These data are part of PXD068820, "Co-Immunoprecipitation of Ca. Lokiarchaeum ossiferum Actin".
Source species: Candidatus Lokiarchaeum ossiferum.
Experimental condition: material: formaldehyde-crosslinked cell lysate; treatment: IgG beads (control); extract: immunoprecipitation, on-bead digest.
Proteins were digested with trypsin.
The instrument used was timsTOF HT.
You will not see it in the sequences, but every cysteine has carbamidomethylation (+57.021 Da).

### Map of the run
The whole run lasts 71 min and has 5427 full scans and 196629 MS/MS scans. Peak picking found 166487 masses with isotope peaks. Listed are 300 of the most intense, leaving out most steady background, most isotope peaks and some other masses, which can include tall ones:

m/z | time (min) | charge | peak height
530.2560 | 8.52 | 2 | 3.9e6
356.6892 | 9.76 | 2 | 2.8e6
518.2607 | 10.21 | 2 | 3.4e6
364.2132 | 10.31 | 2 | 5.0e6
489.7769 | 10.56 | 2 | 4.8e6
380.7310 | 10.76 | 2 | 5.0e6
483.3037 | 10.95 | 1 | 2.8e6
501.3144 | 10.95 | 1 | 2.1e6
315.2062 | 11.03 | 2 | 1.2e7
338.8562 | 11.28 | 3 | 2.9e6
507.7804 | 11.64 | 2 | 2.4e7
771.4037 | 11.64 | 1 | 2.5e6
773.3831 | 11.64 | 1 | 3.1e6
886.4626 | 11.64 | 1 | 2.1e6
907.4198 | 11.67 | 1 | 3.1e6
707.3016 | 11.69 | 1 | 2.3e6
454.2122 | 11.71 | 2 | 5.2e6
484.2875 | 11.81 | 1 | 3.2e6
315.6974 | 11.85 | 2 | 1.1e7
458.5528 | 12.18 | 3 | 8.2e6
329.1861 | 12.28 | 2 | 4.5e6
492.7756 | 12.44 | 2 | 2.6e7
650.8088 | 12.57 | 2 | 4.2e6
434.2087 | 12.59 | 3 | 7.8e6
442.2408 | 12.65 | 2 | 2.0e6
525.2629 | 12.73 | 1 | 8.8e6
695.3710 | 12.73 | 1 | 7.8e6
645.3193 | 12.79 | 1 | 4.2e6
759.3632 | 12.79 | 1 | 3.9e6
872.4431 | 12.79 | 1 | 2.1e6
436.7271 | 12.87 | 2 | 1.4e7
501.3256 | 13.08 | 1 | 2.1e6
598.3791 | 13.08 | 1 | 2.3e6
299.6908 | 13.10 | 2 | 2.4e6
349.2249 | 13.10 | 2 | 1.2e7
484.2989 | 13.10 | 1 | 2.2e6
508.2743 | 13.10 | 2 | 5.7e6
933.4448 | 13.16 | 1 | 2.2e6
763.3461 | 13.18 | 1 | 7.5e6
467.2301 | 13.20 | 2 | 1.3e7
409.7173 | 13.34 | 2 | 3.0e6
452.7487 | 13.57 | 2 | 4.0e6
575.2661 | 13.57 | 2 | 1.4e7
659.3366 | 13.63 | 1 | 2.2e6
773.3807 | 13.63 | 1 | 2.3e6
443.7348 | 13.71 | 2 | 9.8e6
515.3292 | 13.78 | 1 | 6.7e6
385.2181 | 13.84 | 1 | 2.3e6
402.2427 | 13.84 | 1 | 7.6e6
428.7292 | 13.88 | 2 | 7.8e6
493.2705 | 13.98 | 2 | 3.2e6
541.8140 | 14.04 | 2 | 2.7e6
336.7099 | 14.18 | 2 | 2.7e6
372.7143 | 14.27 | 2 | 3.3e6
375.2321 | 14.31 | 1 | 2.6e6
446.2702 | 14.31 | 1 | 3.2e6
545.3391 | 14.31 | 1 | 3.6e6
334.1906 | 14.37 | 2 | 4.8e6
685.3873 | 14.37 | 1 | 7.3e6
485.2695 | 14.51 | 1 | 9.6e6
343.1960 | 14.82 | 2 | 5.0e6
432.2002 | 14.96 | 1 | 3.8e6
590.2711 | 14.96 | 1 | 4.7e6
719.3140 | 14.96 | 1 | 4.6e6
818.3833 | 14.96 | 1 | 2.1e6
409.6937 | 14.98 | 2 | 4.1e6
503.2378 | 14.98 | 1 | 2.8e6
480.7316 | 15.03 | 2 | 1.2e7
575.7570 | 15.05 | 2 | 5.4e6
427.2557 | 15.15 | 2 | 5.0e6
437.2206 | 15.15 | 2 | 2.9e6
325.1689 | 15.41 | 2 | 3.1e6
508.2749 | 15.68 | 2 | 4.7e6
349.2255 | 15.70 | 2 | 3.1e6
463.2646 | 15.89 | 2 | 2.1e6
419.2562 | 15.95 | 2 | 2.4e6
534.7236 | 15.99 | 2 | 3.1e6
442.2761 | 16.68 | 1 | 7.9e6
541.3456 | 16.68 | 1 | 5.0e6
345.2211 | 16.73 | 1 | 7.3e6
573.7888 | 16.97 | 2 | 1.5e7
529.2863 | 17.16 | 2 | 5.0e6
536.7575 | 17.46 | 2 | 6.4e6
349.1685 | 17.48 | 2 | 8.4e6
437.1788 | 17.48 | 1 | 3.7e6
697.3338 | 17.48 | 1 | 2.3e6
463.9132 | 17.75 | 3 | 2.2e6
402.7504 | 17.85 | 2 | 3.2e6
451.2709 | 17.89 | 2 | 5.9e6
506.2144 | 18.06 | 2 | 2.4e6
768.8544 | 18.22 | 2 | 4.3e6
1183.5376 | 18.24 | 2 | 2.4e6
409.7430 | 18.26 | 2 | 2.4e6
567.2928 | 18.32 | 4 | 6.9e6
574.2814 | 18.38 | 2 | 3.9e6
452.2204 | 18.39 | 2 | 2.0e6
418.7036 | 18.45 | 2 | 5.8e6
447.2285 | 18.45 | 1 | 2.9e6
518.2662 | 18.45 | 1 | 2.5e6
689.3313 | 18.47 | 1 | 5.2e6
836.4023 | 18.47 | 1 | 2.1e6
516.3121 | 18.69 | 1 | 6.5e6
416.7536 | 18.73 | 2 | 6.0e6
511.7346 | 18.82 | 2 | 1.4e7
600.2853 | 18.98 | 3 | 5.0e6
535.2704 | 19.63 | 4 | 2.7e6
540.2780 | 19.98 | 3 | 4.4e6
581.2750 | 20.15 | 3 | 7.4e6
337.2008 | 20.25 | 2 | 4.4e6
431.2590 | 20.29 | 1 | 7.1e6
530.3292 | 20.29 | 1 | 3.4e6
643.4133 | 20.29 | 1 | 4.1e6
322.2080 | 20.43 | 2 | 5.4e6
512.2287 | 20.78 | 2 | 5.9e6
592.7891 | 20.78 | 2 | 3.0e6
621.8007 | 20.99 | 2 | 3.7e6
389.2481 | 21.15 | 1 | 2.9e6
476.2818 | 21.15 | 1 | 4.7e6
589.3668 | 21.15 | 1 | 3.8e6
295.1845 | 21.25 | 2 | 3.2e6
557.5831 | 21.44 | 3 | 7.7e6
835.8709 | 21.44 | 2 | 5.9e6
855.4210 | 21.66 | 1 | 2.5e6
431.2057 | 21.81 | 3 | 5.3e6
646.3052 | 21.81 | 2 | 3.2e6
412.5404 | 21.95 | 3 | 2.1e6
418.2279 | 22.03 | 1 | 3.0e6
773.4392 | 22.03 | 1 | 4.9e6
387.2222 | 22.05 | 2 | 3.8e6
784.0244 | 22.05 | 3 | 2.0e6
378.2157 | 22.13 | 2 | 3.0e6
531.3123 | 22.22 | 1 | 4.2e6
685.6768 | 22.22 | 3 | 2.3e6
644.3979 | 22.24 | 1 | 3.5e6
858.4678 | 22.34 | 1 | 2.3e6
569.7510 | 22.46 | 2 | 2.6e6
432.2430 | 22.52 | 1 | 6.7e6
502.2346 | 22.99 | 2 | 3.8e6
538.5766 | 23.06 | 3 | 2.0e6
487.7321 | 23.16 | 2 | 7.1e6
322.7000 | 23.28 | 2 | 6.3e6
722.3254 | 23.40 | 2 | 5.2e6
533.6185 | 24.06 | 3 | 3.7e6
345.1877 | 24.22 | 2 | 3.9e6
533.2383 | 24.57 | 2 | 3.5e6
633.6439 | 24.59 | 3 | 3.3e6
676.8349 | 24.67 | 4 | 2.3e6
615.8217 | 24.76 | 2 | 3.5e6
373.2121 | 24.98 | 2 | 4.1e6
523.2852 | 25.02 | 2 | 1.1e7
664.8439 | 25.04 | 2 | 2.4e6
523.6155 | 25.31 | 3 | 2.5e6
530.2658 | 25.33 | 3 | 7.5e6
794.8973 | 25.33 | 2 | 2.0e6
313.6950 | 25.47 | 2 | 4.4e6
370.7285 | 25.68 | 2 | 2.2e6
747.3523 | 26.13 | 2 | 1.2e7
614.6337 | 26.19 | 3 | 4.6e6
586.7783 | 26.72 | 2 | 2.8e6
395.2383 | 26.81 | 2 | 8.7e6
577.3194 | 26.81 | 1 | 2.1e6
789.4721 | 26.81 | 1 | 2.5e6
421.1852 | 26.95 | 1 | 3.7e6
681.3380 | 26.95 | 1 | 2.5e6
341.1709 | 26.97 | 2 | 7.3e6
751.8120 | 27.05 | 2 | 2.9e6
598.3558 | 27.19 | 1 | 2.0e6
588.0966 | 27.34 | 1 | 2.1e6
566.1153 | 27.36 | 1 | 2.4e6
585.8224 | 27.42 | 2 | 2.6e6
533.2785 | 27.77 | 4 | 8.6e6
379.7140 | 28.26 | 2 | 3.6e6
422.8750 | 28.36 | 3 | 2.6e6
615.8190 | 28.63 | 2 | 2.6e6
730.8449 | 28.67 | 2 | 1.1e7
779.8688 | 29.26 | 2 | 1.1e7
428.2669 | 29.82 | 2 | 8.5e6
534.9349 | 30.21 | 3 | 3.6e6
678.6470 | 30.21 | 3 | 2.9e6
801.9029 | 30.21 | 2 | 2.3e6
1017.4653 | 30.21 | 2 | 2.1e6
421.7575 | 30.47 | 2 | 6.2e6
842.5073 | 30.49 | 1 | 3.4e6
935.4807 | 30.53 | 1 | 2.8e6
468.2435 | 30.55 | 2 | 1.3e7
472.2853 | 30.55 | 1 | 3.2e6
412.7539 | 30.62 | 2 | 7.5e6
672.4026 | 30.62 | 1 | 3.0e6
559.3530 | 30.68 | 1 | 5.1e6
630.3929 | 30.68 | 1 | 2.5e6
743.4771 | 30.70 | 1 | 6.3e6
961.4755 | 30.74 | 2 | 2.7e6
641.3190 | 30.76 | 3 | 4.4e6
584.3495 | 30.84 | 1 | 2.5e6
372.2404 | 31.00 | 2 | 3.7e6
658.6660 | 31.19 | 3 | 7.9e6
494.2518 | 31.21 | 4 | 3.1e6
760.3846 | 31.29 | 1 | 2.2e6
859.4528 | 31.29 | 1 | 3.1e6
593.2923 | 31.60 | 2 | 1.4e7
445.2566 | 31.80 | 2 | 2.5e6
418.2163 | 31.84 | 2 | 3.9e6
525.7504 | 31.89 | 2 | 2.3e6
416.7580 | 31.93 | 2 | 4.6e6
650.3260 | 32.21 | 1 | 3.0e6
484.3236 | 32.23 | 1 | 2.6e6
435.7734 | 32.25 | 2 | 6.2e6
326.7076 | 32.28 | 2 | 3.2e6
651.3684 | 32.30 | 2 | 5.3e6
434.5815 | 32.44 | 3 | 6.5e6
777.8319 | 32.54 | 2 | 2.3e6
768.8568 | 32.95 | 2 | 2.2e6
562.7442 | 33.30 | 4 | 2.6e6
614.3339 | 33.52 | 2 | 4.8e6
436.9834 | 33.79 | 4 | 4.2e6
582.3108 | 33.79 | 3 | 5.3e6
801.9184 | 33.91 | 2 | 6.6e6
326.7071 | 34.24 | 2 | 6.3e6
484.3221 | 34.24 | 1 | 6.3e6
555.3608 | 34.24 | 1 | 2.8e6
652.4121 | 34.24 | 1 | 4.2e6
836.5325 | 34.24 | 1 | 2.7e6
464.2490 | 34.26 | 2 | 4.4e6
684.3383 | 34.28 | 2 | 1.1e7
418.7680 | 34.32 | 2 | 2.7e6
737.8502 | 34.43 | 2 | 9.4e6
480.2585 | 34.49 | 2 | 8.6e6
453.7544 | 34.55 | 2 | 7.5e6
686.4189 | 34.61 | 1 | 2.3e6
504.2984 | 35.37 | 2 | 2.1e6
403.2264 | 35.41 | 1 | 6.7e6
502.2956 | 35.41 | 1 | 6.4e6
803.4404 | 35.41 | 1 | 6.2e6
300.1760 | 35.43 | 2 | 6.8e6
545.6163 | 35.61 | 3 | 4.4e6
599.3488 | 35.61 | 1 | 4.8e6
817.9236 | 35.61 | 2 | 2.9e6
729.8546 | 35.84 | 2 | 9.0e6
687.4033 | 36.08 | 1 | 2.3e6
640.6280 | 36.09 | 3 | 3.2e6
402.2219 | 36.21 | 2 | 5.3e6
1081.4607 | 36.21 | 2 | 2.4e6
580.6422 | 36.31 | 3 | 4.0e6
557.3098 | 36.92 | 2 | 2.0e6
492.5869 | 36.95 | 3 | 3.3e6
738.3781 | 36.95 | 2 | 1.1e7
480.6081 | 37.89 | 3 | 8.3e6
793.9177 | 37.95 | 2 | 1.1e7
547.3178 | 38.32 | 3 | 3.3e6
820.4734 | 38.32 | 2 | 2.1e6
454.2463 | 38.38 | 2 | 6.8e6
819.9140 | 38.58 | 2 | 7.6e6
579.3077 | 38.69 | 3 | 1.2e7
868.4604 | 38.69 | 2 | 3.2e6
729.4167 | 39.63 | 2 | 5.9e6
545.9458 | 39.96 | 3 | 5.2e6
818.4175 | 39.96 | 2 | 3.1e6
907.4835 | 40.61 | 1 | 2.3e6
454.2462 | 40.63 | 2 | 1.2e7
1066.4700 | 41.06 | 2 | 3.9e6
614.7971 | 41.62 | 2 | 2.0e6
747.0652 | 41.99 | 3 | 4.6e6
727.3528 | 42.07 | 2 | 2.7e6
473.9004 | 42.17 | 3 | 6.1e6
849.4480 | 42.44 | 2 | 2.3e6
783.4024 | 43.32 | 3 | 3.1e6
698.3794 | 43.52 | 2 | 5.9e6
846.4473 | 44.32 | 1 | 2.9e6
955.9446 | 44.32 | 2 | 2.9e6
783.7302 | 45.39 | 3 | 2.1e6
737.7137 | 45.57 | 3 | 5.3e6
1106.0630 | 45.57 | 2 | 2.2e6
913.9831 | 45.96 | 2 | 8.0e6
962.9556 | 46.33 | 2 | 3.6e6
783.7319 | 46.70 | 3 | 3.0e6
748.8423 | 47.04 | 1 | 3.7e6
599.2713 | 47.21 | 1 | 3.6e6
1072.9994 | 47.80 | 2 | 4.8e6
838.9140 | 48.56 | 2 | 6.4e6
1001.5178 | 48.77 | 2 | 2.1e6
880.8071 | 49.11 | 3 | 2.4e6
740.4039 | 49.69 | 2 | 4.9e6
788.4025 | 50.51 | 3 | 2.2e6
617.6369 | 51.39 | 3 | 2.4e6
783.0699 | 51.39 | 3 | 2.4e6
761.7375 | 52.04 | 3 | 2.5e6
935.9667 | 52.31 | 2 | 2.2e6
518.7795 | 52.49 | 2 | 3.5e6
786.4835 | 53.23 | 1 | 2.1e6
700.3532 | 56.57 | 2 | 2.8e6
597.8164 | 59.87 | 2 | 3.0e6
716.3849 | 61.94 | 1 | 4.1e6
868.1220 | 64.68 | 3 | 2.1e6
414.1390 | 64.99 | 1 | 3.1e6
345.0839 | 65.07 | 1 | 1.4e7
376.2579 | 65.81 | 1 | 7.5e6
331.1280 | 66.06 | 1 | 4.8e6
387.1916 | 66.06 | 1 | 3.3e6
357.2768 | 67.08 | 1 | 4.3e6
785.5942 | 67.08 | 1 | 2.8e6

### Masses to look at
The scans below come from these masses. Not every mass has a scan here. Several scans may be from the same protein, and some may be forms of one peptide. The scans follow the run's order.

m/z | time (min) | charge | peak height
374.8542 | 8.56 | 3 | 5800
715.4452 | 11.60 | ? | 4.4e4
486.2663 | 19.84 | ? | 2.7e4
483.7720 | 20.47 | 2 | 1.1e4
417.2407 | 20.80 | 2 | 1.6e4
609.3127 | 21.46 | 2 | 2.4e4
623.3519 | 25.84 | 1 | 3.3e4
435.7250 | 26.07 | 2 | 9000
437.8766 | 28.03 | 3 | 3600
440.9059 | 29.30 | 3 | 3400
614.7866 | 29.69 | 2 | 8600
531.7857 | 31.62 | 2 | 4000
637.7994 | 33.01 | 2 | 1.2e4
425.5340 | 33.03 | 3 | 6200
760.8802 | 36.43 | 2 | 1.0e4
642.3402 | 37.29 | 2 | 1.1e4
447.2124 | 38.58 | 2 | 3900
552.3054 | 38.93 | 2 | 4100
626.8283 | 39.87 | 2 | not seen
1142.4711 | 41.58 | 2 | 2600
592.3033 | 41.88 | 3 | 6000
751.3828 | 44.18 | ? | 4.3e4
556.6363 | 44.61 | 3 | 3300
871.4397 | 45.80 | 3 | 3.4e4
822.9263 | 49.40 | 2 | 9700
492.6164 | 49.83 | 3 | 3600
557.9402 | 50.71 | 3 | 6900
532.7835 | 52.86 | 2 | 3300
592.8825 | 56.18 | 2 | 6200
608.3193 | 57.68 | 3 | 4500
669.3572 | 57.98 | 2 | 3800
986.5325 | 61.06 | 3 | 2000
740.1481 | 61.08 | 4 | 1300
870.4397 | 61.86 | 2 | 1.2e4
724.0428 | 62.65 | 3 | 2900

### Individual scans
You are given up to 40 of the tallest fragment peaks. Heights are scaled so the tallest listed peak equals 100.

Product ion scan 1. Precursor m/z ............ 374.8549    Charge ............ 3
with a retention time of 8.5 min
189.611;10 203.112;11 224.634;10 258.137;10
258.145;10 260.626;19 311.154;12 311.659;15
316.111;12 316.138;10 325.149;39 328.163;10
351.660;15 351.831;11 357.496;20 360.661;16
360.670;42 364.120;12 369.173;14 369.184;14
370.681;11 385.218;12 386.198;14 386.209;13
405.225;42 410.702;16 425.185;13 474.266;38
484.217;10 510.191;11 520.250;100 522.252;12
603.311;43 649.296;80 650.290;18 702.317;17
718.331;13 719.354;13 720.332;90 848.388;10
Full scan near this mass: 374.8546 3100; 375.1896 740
Labelled peaks: none
Candidate: unassigned

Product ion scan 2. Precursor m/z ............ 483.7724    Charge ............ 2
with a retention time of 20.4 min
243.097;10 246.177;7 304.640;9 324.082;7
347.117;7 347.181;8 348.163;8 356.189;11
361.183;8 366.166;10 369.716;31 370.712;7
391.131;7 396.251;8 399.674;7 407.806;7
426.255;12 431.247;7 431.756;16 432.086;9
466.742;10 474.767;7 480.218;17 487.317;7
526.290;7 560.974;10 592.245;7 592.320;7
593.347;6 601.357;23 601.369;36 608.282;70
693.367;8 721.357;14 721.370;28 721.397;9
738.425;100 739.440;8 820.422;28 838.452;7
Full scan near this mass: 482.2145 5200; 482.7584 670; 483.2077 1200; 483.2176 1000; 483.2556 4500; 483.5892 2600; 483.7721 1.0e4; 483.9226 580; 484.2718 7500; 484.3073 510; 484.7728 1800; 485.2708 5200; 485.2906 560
Labelled peaks:
y2 +VK: 246.177
y4 +QI: 487.317
y5 +N: 601.369
y6 +H: 738.425
y6++: 369.716
y7++ +I: 426.255
b4: 480.218
b5 +Q: 608.282
b5++: 304.640
b6 +I: 721.357
b6++: 361.183
b7 +V: 820.422
y6-NH3: 721.397
b3-H2O: 348.163
a6: 693.367
precursor-H2O++: 474.767
internal NQI: 356.189
Candidate: DIHNQIVK, near certain
Source protein: Helicase ATP-binding domain-containing protein (NEF87_001046, A0ABY6HQD2)

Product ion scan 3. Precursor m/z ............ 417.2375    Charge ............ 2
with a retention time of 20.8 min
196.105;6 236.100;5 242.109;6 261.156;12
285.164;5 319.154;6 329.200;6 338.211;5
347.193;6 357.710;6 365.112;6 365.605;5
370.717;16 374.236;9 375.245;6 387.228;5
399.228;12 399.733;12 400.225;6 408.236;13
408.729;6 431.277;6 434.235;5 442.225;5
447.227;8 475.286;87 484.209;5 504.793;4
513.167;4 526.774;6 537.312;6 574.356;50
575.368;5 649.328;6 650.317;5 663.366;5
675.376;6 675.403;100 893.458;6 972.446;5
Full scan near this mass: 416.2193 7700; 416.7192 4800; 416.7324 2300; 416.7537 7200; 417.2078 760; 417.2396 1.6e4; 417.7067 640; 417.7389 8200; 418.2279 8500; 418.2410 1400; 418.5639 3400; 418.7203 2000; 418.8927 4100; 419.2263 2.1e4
Labelled peaks:
y3 +GGK: 261.156
y4 +I: 374.236
y5 +T: 475.286
y6 +V: 574.356
y7 +T: 675.403
y7-H2O++: 329.200
b5-H2O: 442.225
precursor-H2O++: 408.236
precursor-NH3++: 408.729
Candidate: GTTVTIGGK, near certain
Source protein: ABC transporter substrate-binding protein (NEF87_003909, A0ABY6HYV7)

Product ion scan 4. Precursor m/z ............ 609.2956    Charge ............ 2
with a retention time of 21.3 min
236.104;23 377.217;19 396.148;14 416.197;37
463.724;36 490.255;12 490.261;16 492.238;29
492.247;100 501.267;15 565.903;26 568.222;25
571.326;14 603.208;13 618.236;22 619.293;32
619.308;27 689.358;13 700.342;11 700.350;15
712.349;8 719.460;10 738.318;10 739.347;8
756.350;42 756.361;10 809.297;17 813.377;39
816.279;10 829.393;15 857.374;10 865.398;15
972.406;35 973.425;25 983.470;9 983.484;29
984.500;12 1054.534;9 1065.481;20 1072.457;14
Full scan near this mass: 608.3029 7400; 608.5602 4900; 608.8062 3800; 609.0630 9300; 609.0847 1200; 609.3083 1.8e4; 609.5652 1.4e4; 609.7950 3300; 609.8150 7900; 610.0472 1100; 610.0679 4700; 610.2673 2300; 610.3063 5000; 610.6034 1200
Labelled peaks:
y4: 490.255
y5 +E: 619.293
y6 +H: 756.350
y7 +G: 813.377
y8++ +I: 463.724
y9 +G: 983.484
y9++: 492.247
y10 +A: 1054.534
b8: 857.374
b9 +D: 972.406
Candidate: YAGIGHEEDVK, near certain
Source protein: Aminopeptidase (NEF87_002582, A0ABY6HVA7)

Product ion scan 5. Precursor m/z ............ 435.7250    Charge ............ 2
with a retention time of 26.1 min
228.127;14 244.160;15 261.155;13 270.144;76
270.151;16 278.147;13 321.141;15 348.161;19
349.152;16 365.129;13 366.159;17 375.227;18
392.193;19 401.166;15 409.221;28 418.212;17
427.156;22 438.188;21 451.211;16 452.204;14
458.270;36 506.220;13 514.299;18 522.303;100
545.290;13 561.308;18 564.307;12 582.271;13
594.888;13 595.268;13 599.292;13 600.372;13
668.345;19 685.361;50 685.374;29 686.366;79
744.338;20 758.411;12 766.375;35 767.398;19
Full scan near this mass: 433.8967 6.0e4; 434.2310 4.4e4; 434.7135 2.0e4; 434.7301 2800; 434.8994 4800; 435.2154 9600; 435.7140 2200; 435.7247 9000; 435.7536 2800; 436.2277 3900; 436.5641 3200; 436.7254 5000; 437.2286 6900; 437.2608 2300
Labelled peaks:
y3 +AYR: 409.221
y4 +I: 522.303
y5 +Y: 685.361
b3 +NAY: 349.152
y3-NH3: 392.193
y5-NH3: 668.345
Candidate: NAYIAYR, very likely
Source protein: Helicase ATP-binding domain-containing protein (NEF87_001046, A0ABY6HQD2)

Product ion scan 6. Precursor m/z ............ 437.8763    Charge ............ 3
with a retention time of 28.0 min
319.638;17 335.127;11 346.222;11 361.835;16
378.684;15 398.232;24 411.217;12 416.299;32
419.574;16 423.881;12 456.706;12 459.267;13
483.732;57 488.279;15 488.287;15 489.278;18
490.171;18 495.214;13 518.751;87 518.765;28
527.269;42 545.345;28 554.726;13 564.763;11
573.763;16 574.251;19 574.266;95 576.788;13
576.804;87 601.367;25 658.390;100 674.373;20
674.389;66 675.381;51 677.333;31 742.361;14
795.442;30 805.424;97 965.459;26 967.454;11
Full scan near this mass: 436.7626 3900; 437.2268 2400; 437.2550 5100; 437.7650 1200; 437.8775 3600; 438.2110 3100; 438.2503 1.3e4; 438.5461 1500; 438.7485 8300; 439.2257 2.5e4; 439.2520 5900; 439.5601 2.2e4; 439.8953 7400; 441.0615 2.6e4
Labelled peaks:
y3 +IRK: 416.299
y4 +E: 545.345
y5 +E: 674.389
y6 +M: 805.424
y7 +C: 965.459
y8++ +A: 518.751
y9-NH3++: 574.266
b4-NH3: 490.171
b9-H2O++: 574.251
Candidate: FQACMEEIRK, near certain
Source protein: 3-keto-5-aminohexanoate cleavage protein (NEF87_002601, A0ABY6HS27)

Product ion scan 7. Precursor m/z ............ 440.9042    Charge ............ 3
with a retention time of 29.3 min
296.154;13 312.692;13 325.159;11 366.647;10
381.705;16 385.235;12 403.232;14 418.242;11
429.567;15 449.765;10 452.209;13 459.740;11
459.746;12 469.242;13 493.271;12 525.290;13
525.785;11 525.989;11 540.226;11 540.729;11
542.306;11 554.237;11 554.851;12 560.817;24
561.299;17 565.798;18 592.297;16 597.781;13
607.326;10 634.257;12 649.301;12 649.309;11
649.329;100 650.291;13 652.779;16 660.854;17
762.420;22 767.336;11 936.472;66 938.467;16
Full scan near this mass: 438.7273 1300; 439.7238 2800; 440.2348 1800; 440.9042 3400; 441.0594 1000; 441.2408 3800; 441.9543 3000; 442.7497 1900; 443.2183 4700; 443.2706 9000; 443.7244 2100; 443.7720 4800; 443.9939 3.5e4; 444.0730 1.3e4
Labelled peaks:
y3 +DKR: 418.242
y5 +SS: 592.297
y6 +G: 649.329
y7 +L: 762.420
y7++: 381.705
y9 +SS: 936.472
y10++ +L: 525.290
y9-H2O++: 459.740
Candidate: LSALSSLGSSDKR, near certain
Source protein: Aminopeptidase (NEF87_002582, A0ABY6HVA7)

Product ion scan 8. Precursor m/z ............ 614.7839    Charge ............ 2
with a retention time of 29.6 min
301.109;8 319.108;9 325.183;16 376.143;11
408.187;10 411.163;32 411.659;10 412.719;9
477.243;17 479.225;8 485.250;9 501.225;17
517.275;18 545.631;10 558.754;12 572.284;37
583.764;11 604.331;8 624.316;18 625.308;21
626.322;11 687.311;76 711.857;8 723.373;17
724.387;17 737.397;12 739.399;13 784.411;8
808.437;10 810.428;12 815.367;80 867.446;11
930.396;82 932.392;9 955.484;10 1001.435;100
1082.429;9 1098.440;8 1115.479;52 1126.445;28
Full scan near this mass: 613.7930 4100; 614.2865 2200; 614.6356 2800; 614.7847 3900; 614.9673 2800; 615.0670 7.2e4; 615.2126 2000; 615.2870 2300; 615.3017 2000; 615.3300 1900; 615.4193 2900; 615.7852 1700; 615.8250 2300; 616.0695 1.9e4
Labelled peaks:
y3 +FYR: 485.250
y4 +S: 572.284
y5 +D: 687.311
y6 +Q: 815.367
y6++: 408.187
y7 +D: 930.396
y8 +A: 1001.435
y8++: 501.225
y9 +N: 1115.479
Candidate: LNADQDSFYR, near certain
Source protein: Aminopeptidase (NEF87_002582, A0ABY6HVA7)

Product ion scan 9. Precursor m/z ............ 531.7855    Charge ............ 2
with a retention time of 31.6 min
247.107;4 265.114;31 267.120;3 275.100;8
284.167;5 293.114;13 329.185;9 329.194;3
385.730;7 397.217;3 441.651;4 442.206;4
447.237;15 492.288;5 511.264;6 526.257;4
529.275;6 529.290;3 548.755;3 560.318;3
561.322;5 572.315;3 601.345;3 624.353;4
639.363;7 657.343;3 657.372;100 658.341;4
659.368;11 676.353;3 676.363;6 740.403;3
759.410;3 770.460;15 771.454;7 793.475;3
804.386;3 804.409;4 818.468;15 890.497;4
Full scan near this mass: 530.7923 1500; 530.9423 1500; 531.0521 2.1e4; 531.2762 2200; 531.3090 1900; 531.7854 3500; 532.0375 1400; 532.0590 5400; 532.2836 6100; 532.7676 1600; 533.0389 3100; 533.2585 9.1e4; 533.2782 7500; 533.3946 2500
Labelled peaks:
y2 +HK: 284.167
y3 +Y: 447.237
y4 +I: 560.318
y5 +P: 657.372
y5++: 329.185
y6 +L: 770.460
y6++: 385.730
b2 +EY: 293.114
b2-H2O: 275.100
a2: 265.114
internal PIYH: 511.264
Candidate: EYLPIYHK, near certain
Source protein: Helicase ATP-binding domain-containing protein (NEF87_001046, A0ABY6HQD2)

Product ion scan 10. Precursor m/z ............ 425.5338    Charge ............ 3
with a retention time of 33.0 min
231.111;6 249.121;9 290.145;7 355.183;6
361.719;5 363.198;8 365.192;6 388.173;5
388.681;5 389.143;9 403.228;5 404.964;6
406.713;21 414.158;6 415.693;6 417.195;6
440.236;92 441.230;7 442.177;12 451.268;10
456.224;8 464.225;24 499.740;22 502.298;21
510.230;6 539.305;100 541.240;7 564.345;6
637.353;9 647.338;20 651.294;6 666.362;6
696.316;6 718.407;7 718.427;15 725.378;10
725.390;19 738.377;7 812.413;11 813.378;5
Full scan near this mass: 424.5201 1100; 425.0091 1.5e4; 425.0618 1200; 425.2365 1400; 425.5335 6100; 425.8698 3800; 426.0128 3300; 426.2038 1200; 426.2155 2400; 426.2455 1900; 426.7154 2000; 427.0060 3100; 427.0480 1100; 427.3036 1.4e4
Labelled peaks:
y3 +HQR: 440.236
y4 +V: 539.305
y5 +W: 725.378
y5++: 363.198
y6 +S: 812.413
y6++: 406.713
y7++ +D: 464.225
y8++ +A: 499.740
a2: 249.121
internal VHQ: 365.192
internal DSW: 389.143
Candidate: EFADSWVHQR, near certain
Source protein: Aminopeptidase (NEF87_002582, A0ABY6HVA7)

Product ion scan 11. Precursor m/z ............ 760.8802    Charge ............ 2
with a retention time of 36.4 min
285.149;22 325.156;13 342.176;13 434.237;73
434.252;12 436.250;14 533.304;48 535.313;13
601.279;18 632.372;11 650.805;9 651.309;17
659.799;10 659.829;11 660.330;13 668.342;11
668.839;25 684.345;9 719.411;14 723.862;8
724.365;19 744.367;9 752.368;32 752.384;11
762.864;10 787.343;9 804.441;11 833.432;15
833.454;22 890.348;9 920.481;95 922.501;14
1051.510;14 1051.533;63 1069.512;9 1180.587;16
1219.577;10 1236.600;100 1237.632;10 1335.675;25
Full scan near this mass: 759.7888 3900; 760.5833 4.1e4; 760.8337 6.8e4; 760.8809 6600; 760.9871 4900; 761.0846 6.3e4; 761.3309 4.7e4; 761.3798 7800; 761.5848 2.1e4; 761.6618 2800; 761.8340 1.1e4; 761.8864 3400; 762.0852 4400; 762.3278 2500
Labelled peaks:
y3 +WTK: 434.237
y4 +V: 533.304
y5 +V: 632.372
y6 +S: 719.411
y7 +N: 833.454
y8 +S: 920.481
y9 +M: 1051.533
y11 +GQ: 1236.600
y12 +V: 1335.675
y12++: 668.342
b4: 342.176
b6 +QM: 601.279
y11-NH3: 1219.577
y12-NH3++: 659.829
y13-NH3++: 723.862
b4-NH3: 325.156
b11-H2O: 1069.512
precursor-NH3++: 752.368
y12-NH3++ M+1: 660.330
Candidate: GQVGQMSNSVVWTK, near certain
Source protein: Helicase ATP-binding domain-containing protein (NEF87_001046, A0ABY6HQD2)

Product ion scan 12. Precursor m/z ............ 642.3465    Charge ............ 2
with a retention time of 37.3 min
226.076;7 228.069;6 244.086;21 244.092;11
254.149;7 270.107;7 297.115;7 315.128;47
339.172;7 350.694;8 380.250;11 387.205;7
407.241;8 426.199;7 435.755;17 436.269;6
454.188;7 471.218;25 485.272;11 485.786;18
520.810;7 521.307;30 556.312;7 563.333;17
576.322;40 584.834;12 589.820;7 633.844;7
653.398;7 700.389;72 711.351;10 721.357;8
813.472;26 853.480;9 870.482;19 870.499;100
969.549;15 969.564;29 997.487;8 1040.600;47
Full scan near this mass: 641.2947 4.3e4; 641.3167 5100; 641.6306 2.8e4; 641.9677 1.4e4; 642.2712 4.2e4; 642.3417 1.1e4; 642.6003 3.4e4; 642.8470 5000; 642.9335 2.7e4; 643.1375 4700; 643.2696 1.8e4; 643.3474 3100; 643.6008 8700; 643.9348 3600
Labelled peaks:
y4: 563.333
y5 +H: 700.389
y5++: 350.694
y6 +I: 813.472
y6++: 407.241
y7 +G: 870.499
y7++: 435.755
y8 +V: 969.564
y9 +A: 1040.600
y9++: 520.810
y10++ +Q: 584.834
b2 +DQ: 244.092
b3 +A: 315.128
b5 +VG: 471.218
b7 +IH: 721.357
y7-NH3: 853.480
y10-NH3++: 576.322
b3-H2O: 297.115
b5-NH3: 454.188
precursor-NH3++: 633.844
Candidate: DQAVGIHQFIR, near certain
Source protein: Helicase ATP-binding domain-containing protein (NEF87_001046, A0ABY6HQD2)

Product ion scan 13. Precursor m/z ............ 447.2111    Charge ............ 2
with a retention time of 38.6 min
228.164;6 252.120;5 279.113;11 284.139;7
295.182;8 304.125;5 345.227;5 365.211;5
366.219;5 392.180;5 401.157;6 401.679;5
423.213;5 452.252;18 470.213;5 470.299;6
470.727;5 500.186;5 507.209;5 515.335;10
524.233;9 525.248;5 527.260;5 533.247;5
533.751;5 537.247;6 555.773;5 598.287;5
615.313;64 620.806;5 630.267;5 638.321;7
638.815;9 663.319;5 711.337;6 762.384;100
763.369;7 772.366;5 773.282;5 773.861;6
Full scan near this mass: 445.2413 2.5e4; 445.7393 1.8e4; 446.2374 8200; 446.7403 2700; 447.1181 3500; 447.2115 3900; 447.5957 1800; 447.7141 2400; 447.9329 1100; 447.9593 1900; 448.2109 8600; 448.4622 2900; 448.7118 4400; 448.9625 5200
Labelled peaks:
y3 +AFK: 365.211
y4 +S: 452.252
y5 +Y: 615.313
y6 +F: 762.384
b2 +MF: 279.113
y5-NH3: 598.287
Candidate: MFYSAFK, very likely
Source protein: Helicase ATP-binding domain-containing protein (NEF87_001046, A0ABY6HQD2)

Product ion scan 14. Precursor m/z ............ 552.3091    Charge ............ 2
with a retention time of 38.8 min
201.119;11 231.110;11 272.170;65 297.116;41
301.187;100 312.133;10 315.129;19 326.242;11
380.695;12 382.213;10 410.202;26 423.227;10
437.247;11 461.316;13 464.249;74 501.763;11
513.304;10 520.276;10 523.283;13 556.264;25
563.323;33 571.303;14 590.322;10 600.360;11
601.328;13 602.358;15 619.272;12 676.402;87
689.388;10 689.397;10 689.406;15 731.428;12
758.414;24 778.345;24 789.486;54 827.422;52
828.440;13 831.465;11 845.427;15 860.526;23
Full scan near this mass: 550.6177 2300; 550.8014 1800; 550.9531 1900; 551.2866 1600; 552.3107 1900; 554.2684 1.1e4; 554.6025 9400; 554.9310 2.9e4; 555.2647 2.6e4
Labelled peaks:
y3 +PGK: 301.187
y4 +Y: 464.249
y5 +V: 563.323
y6 +L: 676.402
y7 +L: 789.486
y8 +A: 860.526
b3 +ENA: 315.129
b3-H2O: 297.116
b4-H2O: 410.202
b5-H2O: 523.283
internal LLV: 326.242
Candidate: ENALLVYPGK, near certain
Source protein: Aminopeptidase (NEF87_002582, A0ABY6HVA7)

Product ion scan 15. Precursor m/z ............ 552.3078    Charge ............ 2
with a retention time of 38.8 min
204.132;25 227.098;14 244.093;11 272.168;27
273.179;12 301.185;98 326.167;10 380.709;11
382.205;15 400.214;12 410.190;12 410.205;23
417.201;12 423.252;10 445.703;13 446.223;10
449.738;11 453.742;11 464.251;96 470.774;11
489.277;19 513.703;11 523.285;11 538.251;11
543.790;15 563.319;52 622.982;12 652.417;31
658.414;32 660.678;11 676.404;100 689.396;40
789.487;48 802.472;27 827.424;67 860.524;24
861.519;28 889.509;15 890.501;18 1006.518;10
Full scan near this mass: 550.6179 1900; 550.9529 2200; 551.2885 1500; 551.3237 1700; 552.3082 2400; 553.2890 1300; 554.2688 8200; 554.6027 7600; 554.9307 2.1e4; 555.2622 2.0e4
Same precursor as scan 14 and at about the same time. Shared peaks include that scan's y3, y4, y5, y6, y7 and y8.
Labelled peaks:
y2 +GK: 204.132
y3 +P: 301.185
y4 +Y: 464.251
y5 +V: 563.319
y6 +L: 676.404
y7 +L: 789.487
y8 +A: 860.524
b2 +EN: 244.093
b4-H2O: 410.205
b5-H2O: 523.285
precursor-NH3++: 543.790
Candidate: ENALLVYPGK, near certain
Source protein: Aminopeptidase (NEF87_002582, A0ABY6HVA7)

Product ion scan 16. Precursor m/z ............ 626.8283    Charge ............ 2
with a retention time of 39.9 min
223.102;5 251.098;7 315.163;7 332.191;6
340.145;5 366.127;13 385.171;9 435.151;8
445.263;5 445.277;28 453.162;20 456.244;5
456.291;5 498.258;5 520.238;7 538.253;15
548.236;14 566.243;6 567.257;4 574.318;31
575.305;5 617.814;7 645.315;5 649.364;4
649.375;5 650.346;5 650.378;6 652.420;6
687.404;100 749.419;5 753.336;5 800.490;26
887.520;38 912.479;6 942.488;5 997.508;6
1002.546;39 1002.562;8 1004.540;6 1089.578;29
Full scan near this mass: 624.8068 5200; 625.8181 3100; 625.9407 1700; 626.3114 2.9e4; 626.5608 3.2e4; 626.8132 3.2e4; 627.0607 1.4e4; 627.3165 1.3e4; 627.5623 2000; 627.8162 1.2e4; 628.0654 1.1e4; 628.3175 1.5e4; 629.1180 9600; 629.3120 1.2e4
Labelled peaks:
y3 +QGK: 332.191
y4 +L: 445.277
y5 +E: 574.318
y6 +L: 687.404
y7 +I: 800.490
y8 +S: 887.520
y9 +D: 1002.546
y10 +S: 1089.578
b3 +YSD: 366.127
b4 +S: 453.162
b5 +I: 566.243
y3-NH3: 315.163
b4-H2O: 435.151
b5-H2O: 548.236
a5: 538.253
precursor-H2O++: 617.814
Candidate: YSDSILELQGK, near certain
Source protein: Aminopeptidase (NEF87_002582, A0ABY6HVA7)

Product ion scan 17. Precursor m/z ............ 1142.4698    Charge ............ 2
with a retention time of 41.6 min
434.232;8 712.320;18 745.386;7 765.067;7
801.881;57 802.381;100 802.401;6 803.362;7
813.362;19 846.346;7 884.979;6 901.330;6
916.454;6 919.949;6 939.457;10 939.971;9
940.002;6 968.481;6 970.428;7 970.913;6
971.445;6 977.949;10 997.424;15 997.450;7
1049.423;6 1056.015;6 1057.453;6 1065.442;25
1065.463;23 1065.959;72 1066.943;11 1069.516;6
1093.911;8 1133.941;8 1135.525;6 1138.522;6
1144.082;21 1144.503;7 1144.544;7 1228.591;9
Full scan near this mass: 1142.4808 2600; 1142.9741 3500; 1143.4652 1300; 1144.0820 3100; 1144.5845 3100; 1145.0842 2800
Labelled peaks: none
Candidate: no reliable match

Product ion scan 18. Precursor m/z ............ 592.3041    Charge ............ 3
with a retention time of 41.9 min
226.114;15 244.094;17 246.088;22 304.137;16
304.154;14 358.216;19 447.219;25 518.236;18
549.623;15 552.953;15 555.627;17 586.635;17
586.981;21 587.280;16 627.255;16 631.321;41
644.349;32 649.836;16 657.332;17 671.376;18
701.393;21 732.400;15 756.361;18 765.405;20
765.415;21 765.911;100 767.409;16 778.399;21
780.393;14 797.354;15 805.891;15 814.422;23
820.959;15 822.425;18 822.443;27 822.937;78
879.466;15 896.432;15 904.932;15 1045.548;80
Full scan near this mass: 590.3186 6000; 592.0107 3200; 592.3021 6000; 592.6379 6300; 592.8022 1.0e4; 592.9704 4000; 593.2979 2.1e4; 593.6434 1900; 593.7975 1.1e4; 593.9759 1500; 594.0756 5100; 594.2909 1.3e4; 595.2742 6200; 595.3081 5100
Labelled peaks:
y4: 518.236
y5 +L: 631.321
y6 +F: 778.399
y9 +PGL: 1045.548
y11++ +NK: 644.349
y13++ +EL: 765.415
y14++ +N: 822.425
b2 +MN: 246.088
b14-H2O++: 805.891
precursor-NH3+++: 586.635
Candidate: MNELNKPGLFLCPNK, near certain
Source protein: Helicase ATP-binding domain-containing protein (NEF87_001046, A0ABY6HQD2)

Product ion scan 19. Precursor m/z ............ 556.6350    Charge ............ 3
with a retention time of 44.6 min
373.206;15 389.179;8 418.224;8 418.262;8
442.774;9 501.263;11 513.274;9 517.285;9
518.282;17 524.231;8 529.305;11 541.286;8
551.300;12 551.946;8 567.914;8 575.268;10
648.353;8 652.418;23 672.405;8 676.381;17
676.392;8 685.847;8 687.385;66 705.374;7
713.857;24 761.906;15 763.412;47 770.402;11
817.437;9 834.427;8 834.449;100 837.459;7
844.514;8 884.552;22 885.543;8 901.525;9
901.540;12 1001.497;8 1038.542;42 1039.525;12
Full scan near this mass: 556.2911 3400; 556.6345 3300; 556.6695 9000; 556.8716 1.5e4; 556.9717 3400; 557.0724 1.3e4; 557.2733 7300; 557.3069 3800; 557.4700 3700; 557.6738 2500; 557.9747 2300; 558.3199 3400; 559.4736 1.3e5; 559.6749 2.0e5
Labelled peaks:
y3 +PEK: 373.206
y4 +R: 529.305
y5 +F: 676.381
y6 +S: 763.412
y9 +GFA: 1038.542
y13++: 713.857
y14++ +L: 770.402
b5: 517.285
b7 +LG: 687.385
b8 +F: 834.449
b12++: 648.353
b8-NH3: 817.437
Candidate: KLGSMLGFASFRPEK, near certain
Source protein: Helicase ATP-binding domain-containing protein (NEF87_001046, A0ABY6HQD2)

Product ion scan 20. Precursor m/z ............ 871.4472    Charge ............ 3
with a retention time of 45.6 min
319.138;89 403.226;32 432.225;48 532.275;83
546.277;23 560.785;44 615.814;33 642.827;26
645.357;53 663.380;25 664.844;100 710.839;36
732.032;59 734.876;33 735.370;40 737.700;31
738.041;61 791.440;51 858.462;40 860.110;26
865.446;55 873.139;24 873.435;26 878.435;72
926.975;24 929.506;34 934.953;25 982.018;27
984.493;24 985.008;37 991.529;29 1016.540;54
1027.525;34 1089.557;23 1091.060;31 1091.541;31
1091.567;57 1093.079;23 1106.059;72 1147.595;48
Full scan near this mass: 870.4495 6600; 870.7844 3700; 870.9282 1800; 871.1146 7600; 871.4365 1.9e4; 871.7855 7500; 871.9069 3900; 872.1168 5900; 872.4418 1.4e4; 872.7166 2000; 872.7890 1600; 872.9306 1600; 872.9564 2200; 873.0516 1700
Labelled peaks: none
Candidate: unassigned

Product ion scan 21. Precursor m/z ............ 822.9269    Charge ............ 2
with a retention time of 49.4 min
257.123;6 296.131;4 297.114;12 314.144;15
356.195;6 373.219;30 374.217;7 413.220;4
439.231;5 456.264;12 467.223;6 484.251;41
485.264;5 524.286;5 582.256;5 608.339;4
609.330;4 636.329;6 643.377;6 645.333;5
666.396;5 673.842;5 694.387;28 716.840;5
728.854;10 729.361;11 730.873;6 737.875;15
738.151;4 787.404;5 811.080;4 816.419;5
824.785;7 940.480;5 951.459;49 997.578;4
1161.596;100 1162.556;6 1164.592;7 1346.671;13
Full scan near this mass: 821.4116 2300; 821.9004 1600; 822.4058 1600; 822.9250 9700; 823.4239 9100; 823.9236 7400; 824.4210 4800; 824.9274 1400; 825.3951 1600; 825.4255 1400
Labelled peaks:
y5: 608.339
y8 +PMD: 951.459
y10 +PL: 1161.596
y11++ +Q: 645.333
y12 +G: 1346.671
y12++: 673.842
y13++ +Q: 737.875
y14++ +V: 787.404
b4: 356.195
b5 +Q: 484.251
b7 +PL: 694.387
y11-H2O++: 636.329
y13-NH3++: 729.361
b5-NH3: 467.223
a7: 666.396
internal QGQ: 314.144
Candidate: AVQGQPLPMDFINSK, near certain
Source protein: Helicase ATP-binding domain-containing protein (NEF87_001046, A0ABY6HQD2)

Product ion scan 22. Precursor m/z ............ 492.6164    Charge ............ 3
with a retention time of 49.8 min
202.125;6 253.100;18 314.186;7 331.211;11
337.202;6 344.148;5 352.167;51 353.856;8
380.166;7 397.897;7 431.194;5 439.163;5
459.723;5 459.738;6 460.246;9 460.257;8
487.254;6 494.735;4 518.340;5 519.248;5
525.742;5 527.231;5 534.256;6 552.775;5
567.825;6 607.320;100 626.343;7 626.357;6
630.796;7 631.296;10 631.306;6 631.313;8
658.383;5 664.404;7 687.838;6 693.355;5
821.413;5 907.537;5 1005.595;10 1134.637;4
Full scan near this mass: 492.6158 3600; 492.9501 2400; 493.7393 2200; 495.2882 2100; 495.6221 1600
Labelled peaks:
y5: 664.404
y8 +VEI: 1005.595
y9 +E: 1134.637
y9++: 567.825
Candidate: ILDEVEIFELKK, very likely
Source protein: Endonuclease MutS2 (NEF87_002588, A0ABY6HS14)

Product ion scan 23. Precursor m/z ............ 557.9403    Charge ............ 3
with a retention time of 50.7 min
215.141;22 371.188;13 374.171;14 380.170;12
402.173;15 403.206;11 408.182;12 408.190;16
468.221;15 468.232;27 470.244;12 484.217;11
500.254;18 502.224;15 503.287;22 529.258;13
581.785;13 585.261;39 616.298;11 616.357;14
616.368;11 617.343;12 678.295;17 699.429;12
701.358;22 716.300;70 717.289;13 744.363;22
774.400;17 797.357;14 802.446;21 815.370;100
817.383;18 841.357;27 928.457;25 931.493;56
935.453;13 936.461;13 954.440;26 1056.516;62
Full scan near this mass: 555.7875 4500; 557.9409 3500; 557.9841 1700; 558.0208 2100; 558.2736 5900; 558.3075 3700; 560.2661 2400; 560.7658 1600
Labelled peaks:
y4: 470.244
y5 +D: 585.261
y6 +M: 716.300
y7 +V: 815.370
y7++: 408.190
y8 +I: 928.457
y9++ +A: 500.254
y10 +G: 1056.516
b3 +EIM: 374.171
b5 +EI: 616.298
b7 +GA: 744.363
y7-H2O: 797.357
a2: 215.141
Candidate: EIMEIGAIVMDDAHK, near certain
Source protein: Helicase ATP-binding domain-containing protein (NEF87_001046, A0ABY6HQD2)

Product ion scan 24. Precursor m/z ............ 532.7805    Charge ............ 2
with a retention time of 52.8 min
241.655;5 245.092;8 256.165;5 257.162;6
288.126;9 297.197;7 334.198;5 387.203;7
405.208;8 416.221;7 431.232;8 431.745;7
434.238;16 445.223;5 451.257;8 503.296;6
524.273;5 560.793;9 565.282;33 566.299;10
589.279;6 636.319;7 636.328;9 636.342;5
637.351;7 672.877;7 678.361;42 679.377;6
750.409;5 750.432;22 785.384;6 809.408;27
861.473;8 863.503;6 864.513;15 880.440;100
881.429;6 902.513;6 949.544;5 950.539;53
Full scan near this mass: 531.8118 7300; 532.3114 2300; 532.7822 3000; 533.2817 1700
Labelled peaks:
y3 +TWK: 434.238
y4 +M: 565.282
y5 +L: 678.361
y6 +M: 809.408
y6++: 405.208
y7 +A: 880.440
b3 +ALA: 256.165
b4 +M: 387.203
precursor-NH3++: 524.273
Candidate: ALAMLMTWK, near certain
Source protein: Glutamate dehydrogenase (NEF87_004430, A0ABY6HX83)

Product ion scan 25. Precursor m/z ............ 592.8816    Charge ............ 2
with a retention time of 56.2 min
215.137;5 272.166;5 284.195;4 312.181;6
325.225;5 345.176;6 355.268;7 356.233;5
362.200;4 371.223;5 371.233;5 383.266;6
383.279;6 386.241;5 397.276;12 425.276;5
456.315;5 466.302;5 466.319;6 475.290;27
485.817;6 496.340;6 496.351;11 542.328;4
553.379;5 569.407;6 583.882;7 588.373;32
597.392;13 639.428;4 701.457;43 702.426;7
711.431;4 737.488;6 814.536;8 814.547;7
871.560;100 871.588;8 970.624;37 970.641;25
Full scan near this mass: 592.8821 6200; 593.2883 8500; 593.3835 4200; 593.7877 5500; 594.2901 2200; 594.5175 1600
Labelled peaks:
y3 +QSK: 362.200
y4 +I: 475.290
y5 +I: 588.373
y6 +L: 701.457
y7 +L: 814.536
y8 +G: 871.560
y9 +V: 970.624
y9++: 485.817
b2 +TL: 215.137
b4 +VG: 371.233
b6 +LL: 597.392
y3-NH3: 345.176
b5-H2O: 466.302
precursor-H2O++: 583.882
internal GLL: 284.195
internal LVGL: 383.266
Candidate: TLVGLLIIQSK, near certain
Source protein: Helicase ATP-binding domain-containing protein (NEF87_001046, A0ABY6HQD2)

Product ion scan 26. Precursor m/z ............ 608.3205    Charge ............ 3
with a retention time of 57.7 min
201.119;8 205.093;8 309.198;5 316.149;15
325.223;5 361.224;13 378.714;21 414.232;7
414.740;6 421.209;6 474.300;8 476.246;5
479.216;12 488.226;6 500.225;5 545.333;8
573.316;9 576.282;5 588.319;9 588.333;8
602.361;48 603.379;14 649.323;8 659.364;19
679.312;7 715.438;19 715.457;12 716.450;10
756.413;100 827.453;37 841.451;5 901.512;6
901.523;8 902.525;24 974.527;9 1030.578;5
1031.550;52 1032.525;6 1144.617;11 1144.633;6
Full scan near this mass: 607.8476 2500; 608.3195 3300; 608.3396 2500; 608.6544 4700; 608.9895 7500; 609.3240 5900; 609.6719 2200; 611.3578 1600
Labelled peaks:
y4: 588.319
y5 +A: 659.364
y6 +P: 756.413
y6++: 378.714
y7 +A: 827.453
y7++: 414.232
y8 +F: 974.527
y9 +G: 1031.550
y10 +L: 1144.633
b2 +SI: 201.119
b3 +D: 316.149
internal SYLG: 421.209
internal DISY: 479.216
Candidate: SIDISYLGFAPALYHR, near certain
Source protein: ABC transporter substrate-binding protein (NEF87_003909, A0ABY6HYV7)

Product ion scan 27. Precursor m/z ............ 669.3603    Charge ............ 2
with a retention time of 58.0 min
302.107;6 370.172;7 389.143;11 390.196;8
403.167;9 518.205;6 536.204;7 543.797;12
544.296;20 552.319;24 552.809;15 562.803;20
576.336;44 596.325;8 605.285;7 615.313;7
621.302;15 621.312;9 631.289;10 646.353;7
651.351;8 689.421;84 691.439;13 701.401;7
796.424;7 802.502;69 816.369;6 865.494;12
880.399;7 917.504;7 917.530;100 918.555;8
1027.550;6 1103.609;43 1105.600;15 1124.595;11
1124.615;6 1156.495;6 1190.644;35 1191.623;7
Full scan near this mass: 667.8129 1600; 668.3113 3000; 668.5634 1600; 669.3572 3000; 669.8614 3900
Labelled peaks:
y5: 576.336
y6 +I: 689.421
y7 +L: 802.502
y8 +D: 917.530
y9 +W: 1103.609
y10 +S: 1190.644
y9-NH3++: 543.797
b4-H2O: 518.205
b5-H2O: 631.289
internal SWD: 389.143
Candidate: FSWDLINTTLK, near certain
Source protein: Helicase ATP-binding domain-containing protein (NEF87_001046, A0ABY6HQD2)

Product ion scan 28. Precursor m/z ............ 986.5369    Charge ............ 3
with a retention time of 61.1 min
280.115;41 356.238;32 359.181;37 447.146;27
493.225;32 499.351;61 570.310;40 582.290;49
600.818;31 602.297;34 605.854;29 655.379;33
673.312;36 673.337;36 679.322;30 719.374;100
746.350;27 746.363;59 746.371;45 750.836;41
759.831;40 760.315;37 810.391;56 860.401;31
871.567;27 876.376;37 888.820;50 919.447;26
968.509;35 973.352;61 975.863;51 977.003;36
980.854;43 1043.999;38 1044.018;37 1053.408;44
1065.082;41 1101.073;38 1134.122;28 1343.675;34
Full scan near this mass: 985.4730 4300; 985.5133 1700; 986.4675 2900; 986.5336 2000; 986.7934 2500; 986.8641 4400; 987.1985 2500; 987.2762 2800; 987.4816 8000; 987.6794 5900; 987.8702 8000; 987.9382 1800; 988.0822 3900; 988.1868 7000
Labelled peaks:
y7: 871.567
y19++: 1134.122
b18++: 1043.999
y10-NH3++: 605.854
b5-H2O: 602.297
b6-H2O: 673.337
b7-H2O: 810.391
b13-H2O++: 750.836
precursor-NH3+++: 980.854
internal TEYV: 493.225
Candidate: NYTIQAHPAETEYVIDQIILEQIKK, toss-up
Source protein: Helicase ATP-binding domain-containing protein (NEF87_001046, A0ABY6HQD2), if the peptide is right

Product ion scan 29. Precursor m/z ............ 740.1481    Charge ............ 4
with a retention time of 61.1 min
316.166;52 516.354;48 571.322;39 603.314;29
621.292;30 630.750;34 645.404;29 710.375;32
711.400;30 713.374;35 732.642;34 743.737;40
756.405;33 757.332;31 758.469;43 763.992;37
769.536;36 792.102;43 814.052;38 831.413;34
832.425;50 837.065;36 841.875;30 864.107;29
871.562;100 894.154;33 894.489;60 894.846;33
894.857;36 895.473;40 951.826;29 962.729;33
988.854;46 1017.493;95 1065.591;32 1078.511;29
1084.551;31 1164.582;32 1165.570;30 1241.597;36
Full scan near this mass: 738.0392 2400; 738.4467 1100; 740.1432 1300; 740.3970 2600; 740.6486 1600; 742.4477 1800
Labelled peaks:
y4: 516.354
y5 +E: 645.404
y6 +L: 758.469
y7 +I: 871.562
y18++: 1065.591
y19+++ +H: 756.405
y23+++: 894.154
y23+++ M+1: 894.489
Candidate: NYTIQAHPAETEYVIDQIILEQIKK, very likely
Source protein: Helicase ATP-binding domain-containing protein (NEF87_001046, A0ABY6HQD2)

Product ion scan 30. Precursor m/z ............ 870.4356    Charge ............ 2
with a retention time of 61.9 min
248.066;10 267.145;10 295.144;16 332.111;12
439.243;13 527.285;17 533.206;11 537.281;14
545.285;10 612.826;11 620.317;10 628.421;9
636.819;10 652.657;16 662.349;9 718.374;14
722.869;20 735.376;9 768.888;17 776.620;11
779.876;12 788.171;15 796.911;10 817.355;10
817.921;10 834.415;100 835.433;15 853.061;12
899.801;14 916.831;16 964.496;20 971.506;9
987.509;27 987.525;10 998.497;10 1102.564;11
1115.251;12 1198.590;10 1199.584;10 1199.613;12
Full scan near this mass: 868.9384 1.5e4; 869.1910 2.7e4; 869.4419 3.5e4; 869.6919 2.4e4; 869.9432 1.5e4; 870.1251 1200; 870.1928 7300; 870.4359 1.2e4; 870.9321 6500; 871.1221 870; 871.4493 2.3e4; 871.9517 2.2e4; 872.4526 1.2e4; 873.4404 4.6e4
Labelled peaks:
y5: 662.349
y8 +PID: 987.509
y12++: 722.869
b2 +FF: 295.144
b5-H2O: 620.317
a2: 267.145
Candidate: FFLETNPIDSIEWK with an M+1 precursor, likely; or FFLETN(deam)PIDSIEWK, long shot
Source protein: Zinc finger ZPR1-type domain-containing protein (NEF87_002418, A0ABY6HRJ7), if the peptide is right

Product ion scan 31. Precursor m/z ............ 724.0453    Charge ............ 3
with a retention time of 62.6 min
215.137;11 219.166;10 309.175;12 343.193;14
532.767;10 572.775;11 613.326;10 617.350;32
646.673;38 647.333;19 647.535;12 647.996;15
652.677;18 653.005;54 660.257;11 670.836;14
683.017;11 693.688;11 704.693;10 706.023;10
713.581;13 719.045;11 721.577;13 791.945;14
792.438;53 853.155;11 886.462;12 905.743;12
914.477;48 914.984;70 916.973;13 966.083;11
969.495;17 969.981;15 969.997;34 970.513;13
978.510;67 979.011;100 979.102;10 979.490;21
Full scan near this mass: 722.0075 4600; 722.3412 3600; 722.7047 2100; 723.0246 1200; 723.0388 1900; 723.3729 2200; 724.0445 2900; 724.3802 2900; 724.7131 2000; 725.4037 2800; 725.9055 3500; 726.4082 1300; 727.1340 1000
Labelled peaks:
y5: 617.350
y5++: 309.175
y11++: 613.326
y14++ +PIF: 791.945
y17++ +GGM: 914.477
y18++ +Q: 978.510
y18+++: 652.677
b2 +TI: 215.137
b3 +Q: 343.193
y18-H2O++: 969.495
y18-NH3++: 969.997
b10-H2O++: 532.767
y17++ M+1: 914.984
y18++ M+1: 979.011
Candidate: TIQGGMPIFHVGMAIPMITR, very likely
Source protein: Aminopeptidase (NEF87_002582, A0ABY6HVA7)

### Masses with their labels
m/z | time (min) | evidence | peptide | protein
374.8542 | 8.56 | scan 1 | unassigned | -
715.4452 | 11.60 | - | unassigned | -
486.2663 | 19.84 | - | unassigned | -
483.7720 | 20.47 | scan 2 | DIHNQIVK | Helicase ATP-binding domain-containing protein (A0ABY6HQD2)
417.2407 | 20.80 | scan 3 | GTTVTIGGK | ABC transporter substrate-binding protein (A0ABY6HYV7)
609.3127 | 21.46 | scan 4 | YAGIGHEEDVK | Aminopeptidase (A0ABY6HVA7)
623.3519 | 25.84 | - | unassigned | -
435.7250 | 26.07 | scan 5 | NAYIAYR | Helicase ATP-binding domain-containing protein (A0ABY6HQD2)
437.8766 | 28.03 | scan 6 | FQACMEEIRK | 3-keto-5-aminohexanoate cleavage protein (A0ABY6HS27)
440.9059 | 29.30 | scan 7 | LSALSSLGSSDKR | Aminopeptidase (A0ABY6HVA7)
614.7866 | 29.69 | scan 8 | LNADQDSFYR | Aminopeptidase (A0ABY6HVA7)
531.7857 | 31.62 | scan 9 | EYLPIYHK | Helicase ATP-binding domain-containing protein (A0ABY6HQD2)
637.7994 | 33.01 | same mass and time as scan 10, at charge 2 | EFADSWVHQR | Aminopeptidase (A0ABY6HVA7)
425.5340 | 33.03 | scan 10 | EFADSWVHQR | Aminopeptidase (A0ABY6HVA7)
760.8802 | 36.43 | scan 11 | GQVGQMSNSVVWTK | Helicase ATP-binding domain-containing protein (A0ABY6HQD2)
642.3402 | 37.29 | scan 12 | DQAVGIHQFIR | Helicase ATP-binding domain-containing protein (A0ABY6HQD2)
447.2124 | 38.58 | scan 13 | MFYSAFK | Helicase ATP-binding domain-containing protein (A0ABY6HQD2)
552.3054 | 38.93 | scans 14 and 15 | ENALLVYPGK | Aminopeptidase (A0ABY6HVA7)
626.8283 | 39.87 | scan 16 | YSDSILELQGK | Aminopeptidase (A0ABY6HVA7)
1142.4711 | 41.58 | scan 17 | unassigned | -
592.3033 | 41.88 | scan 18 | MNELNKPGLFLCPNK | Helicase ATP-binding domain-containing protein (A0ABY6HQD2)
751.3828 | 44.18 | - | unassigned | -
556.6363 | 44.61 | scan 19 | KLGSMLGFASFRPEK | Helicase ATP-binding domain-containing protein (A0ABY6HQD2)
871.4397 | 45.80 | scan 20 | unassigned | -
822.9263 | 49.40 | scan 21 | AVQGQPLPMDFINSK | Helicase ATP-binding domain-containing protein (A0ABY6HQD2)
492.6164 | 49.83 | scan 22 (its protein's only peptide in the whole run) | ILDEVEIFELKK | Endonuclease MutS2 (A0ABY6HS14) (rests on one peptide)
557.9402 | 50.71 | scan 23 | EIMEIGAIVMDDAHK | Helicase ATP-binding domain-containing protein (A0ABY6HQD2)
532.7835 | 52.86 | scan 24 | ALAMLMTWK | Glutamate dehydrogenase (A0ABY6HX83)
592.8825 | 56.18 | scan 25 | TLVGLLIIQSK | Helicase ATP-binding domain-containing protein (A0ABY6HQD2)
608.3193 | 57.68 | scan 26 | SIDISYLGFAPALYHR | ABC transporter substrate-binding protein (A0ABY6HYV7)
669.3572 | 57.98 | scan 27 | FSWDLINTTLK | Helicase ATP-binding domain-containing protein (A0ABY6HQD2)
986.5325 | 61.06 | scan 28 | NYTIQAHPAETEYVIDQIILEQIKK (uncertain) | Helicase ATP-binding domain-containing protein (A0ABY6HQD2), if the peptide is right
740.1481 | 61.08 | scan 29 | NYTIQAHPAETEYVIDQIILEQIKK | Helicase ATP-binding domain-containing protein (A0ABY6HQD2)
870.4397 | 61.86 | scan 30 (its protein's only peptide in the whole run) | FFLETNPIDSIEWK with an M+1 precursor (uncertain) | Zinc finger ZPR1-type domain-containing protein (A0ABY6HRJ7), if the peptide is right (rests on one peptide)
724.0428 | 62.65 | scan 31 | TIQGGMPIFHVGMAIPMITR | Aminopeptidase (A0ABY6HVA7)

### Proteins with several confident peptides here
- Scans 2, 5, 9, 11, 12, 13, 18, 19, 21, 23, 25, 27 and 29: 13 peptides of Helicase ATP-binding domain-containing protein (NEF87_001046, A0ABY6HQD2). These scans cover residues 67-92, 112-126, 152-166, 184-191, 248-258, 388-395, 574-580, 656-666, 700-714, 750-763, 781-805 and 809-815 of its 849 residues. Scan 28 may belong here too.
- Scans 3 and 26: 2 peptides of ABC transporter substrate-binding protein (NEF87_003909, A0ABY6HYV7). These scans cover residues 88-103 and 203-211 of its 341 residues.
- Scans 4, 7, 8, 10, 14, 15, 16 and 31: 7 peptides of Aminopeptidase (NEF87_002582, A0ABY6HVA7). These scans cover residues 264-273, 428-437, 509-518, 521-531, 703-715 and 761-791 of its 822 residues.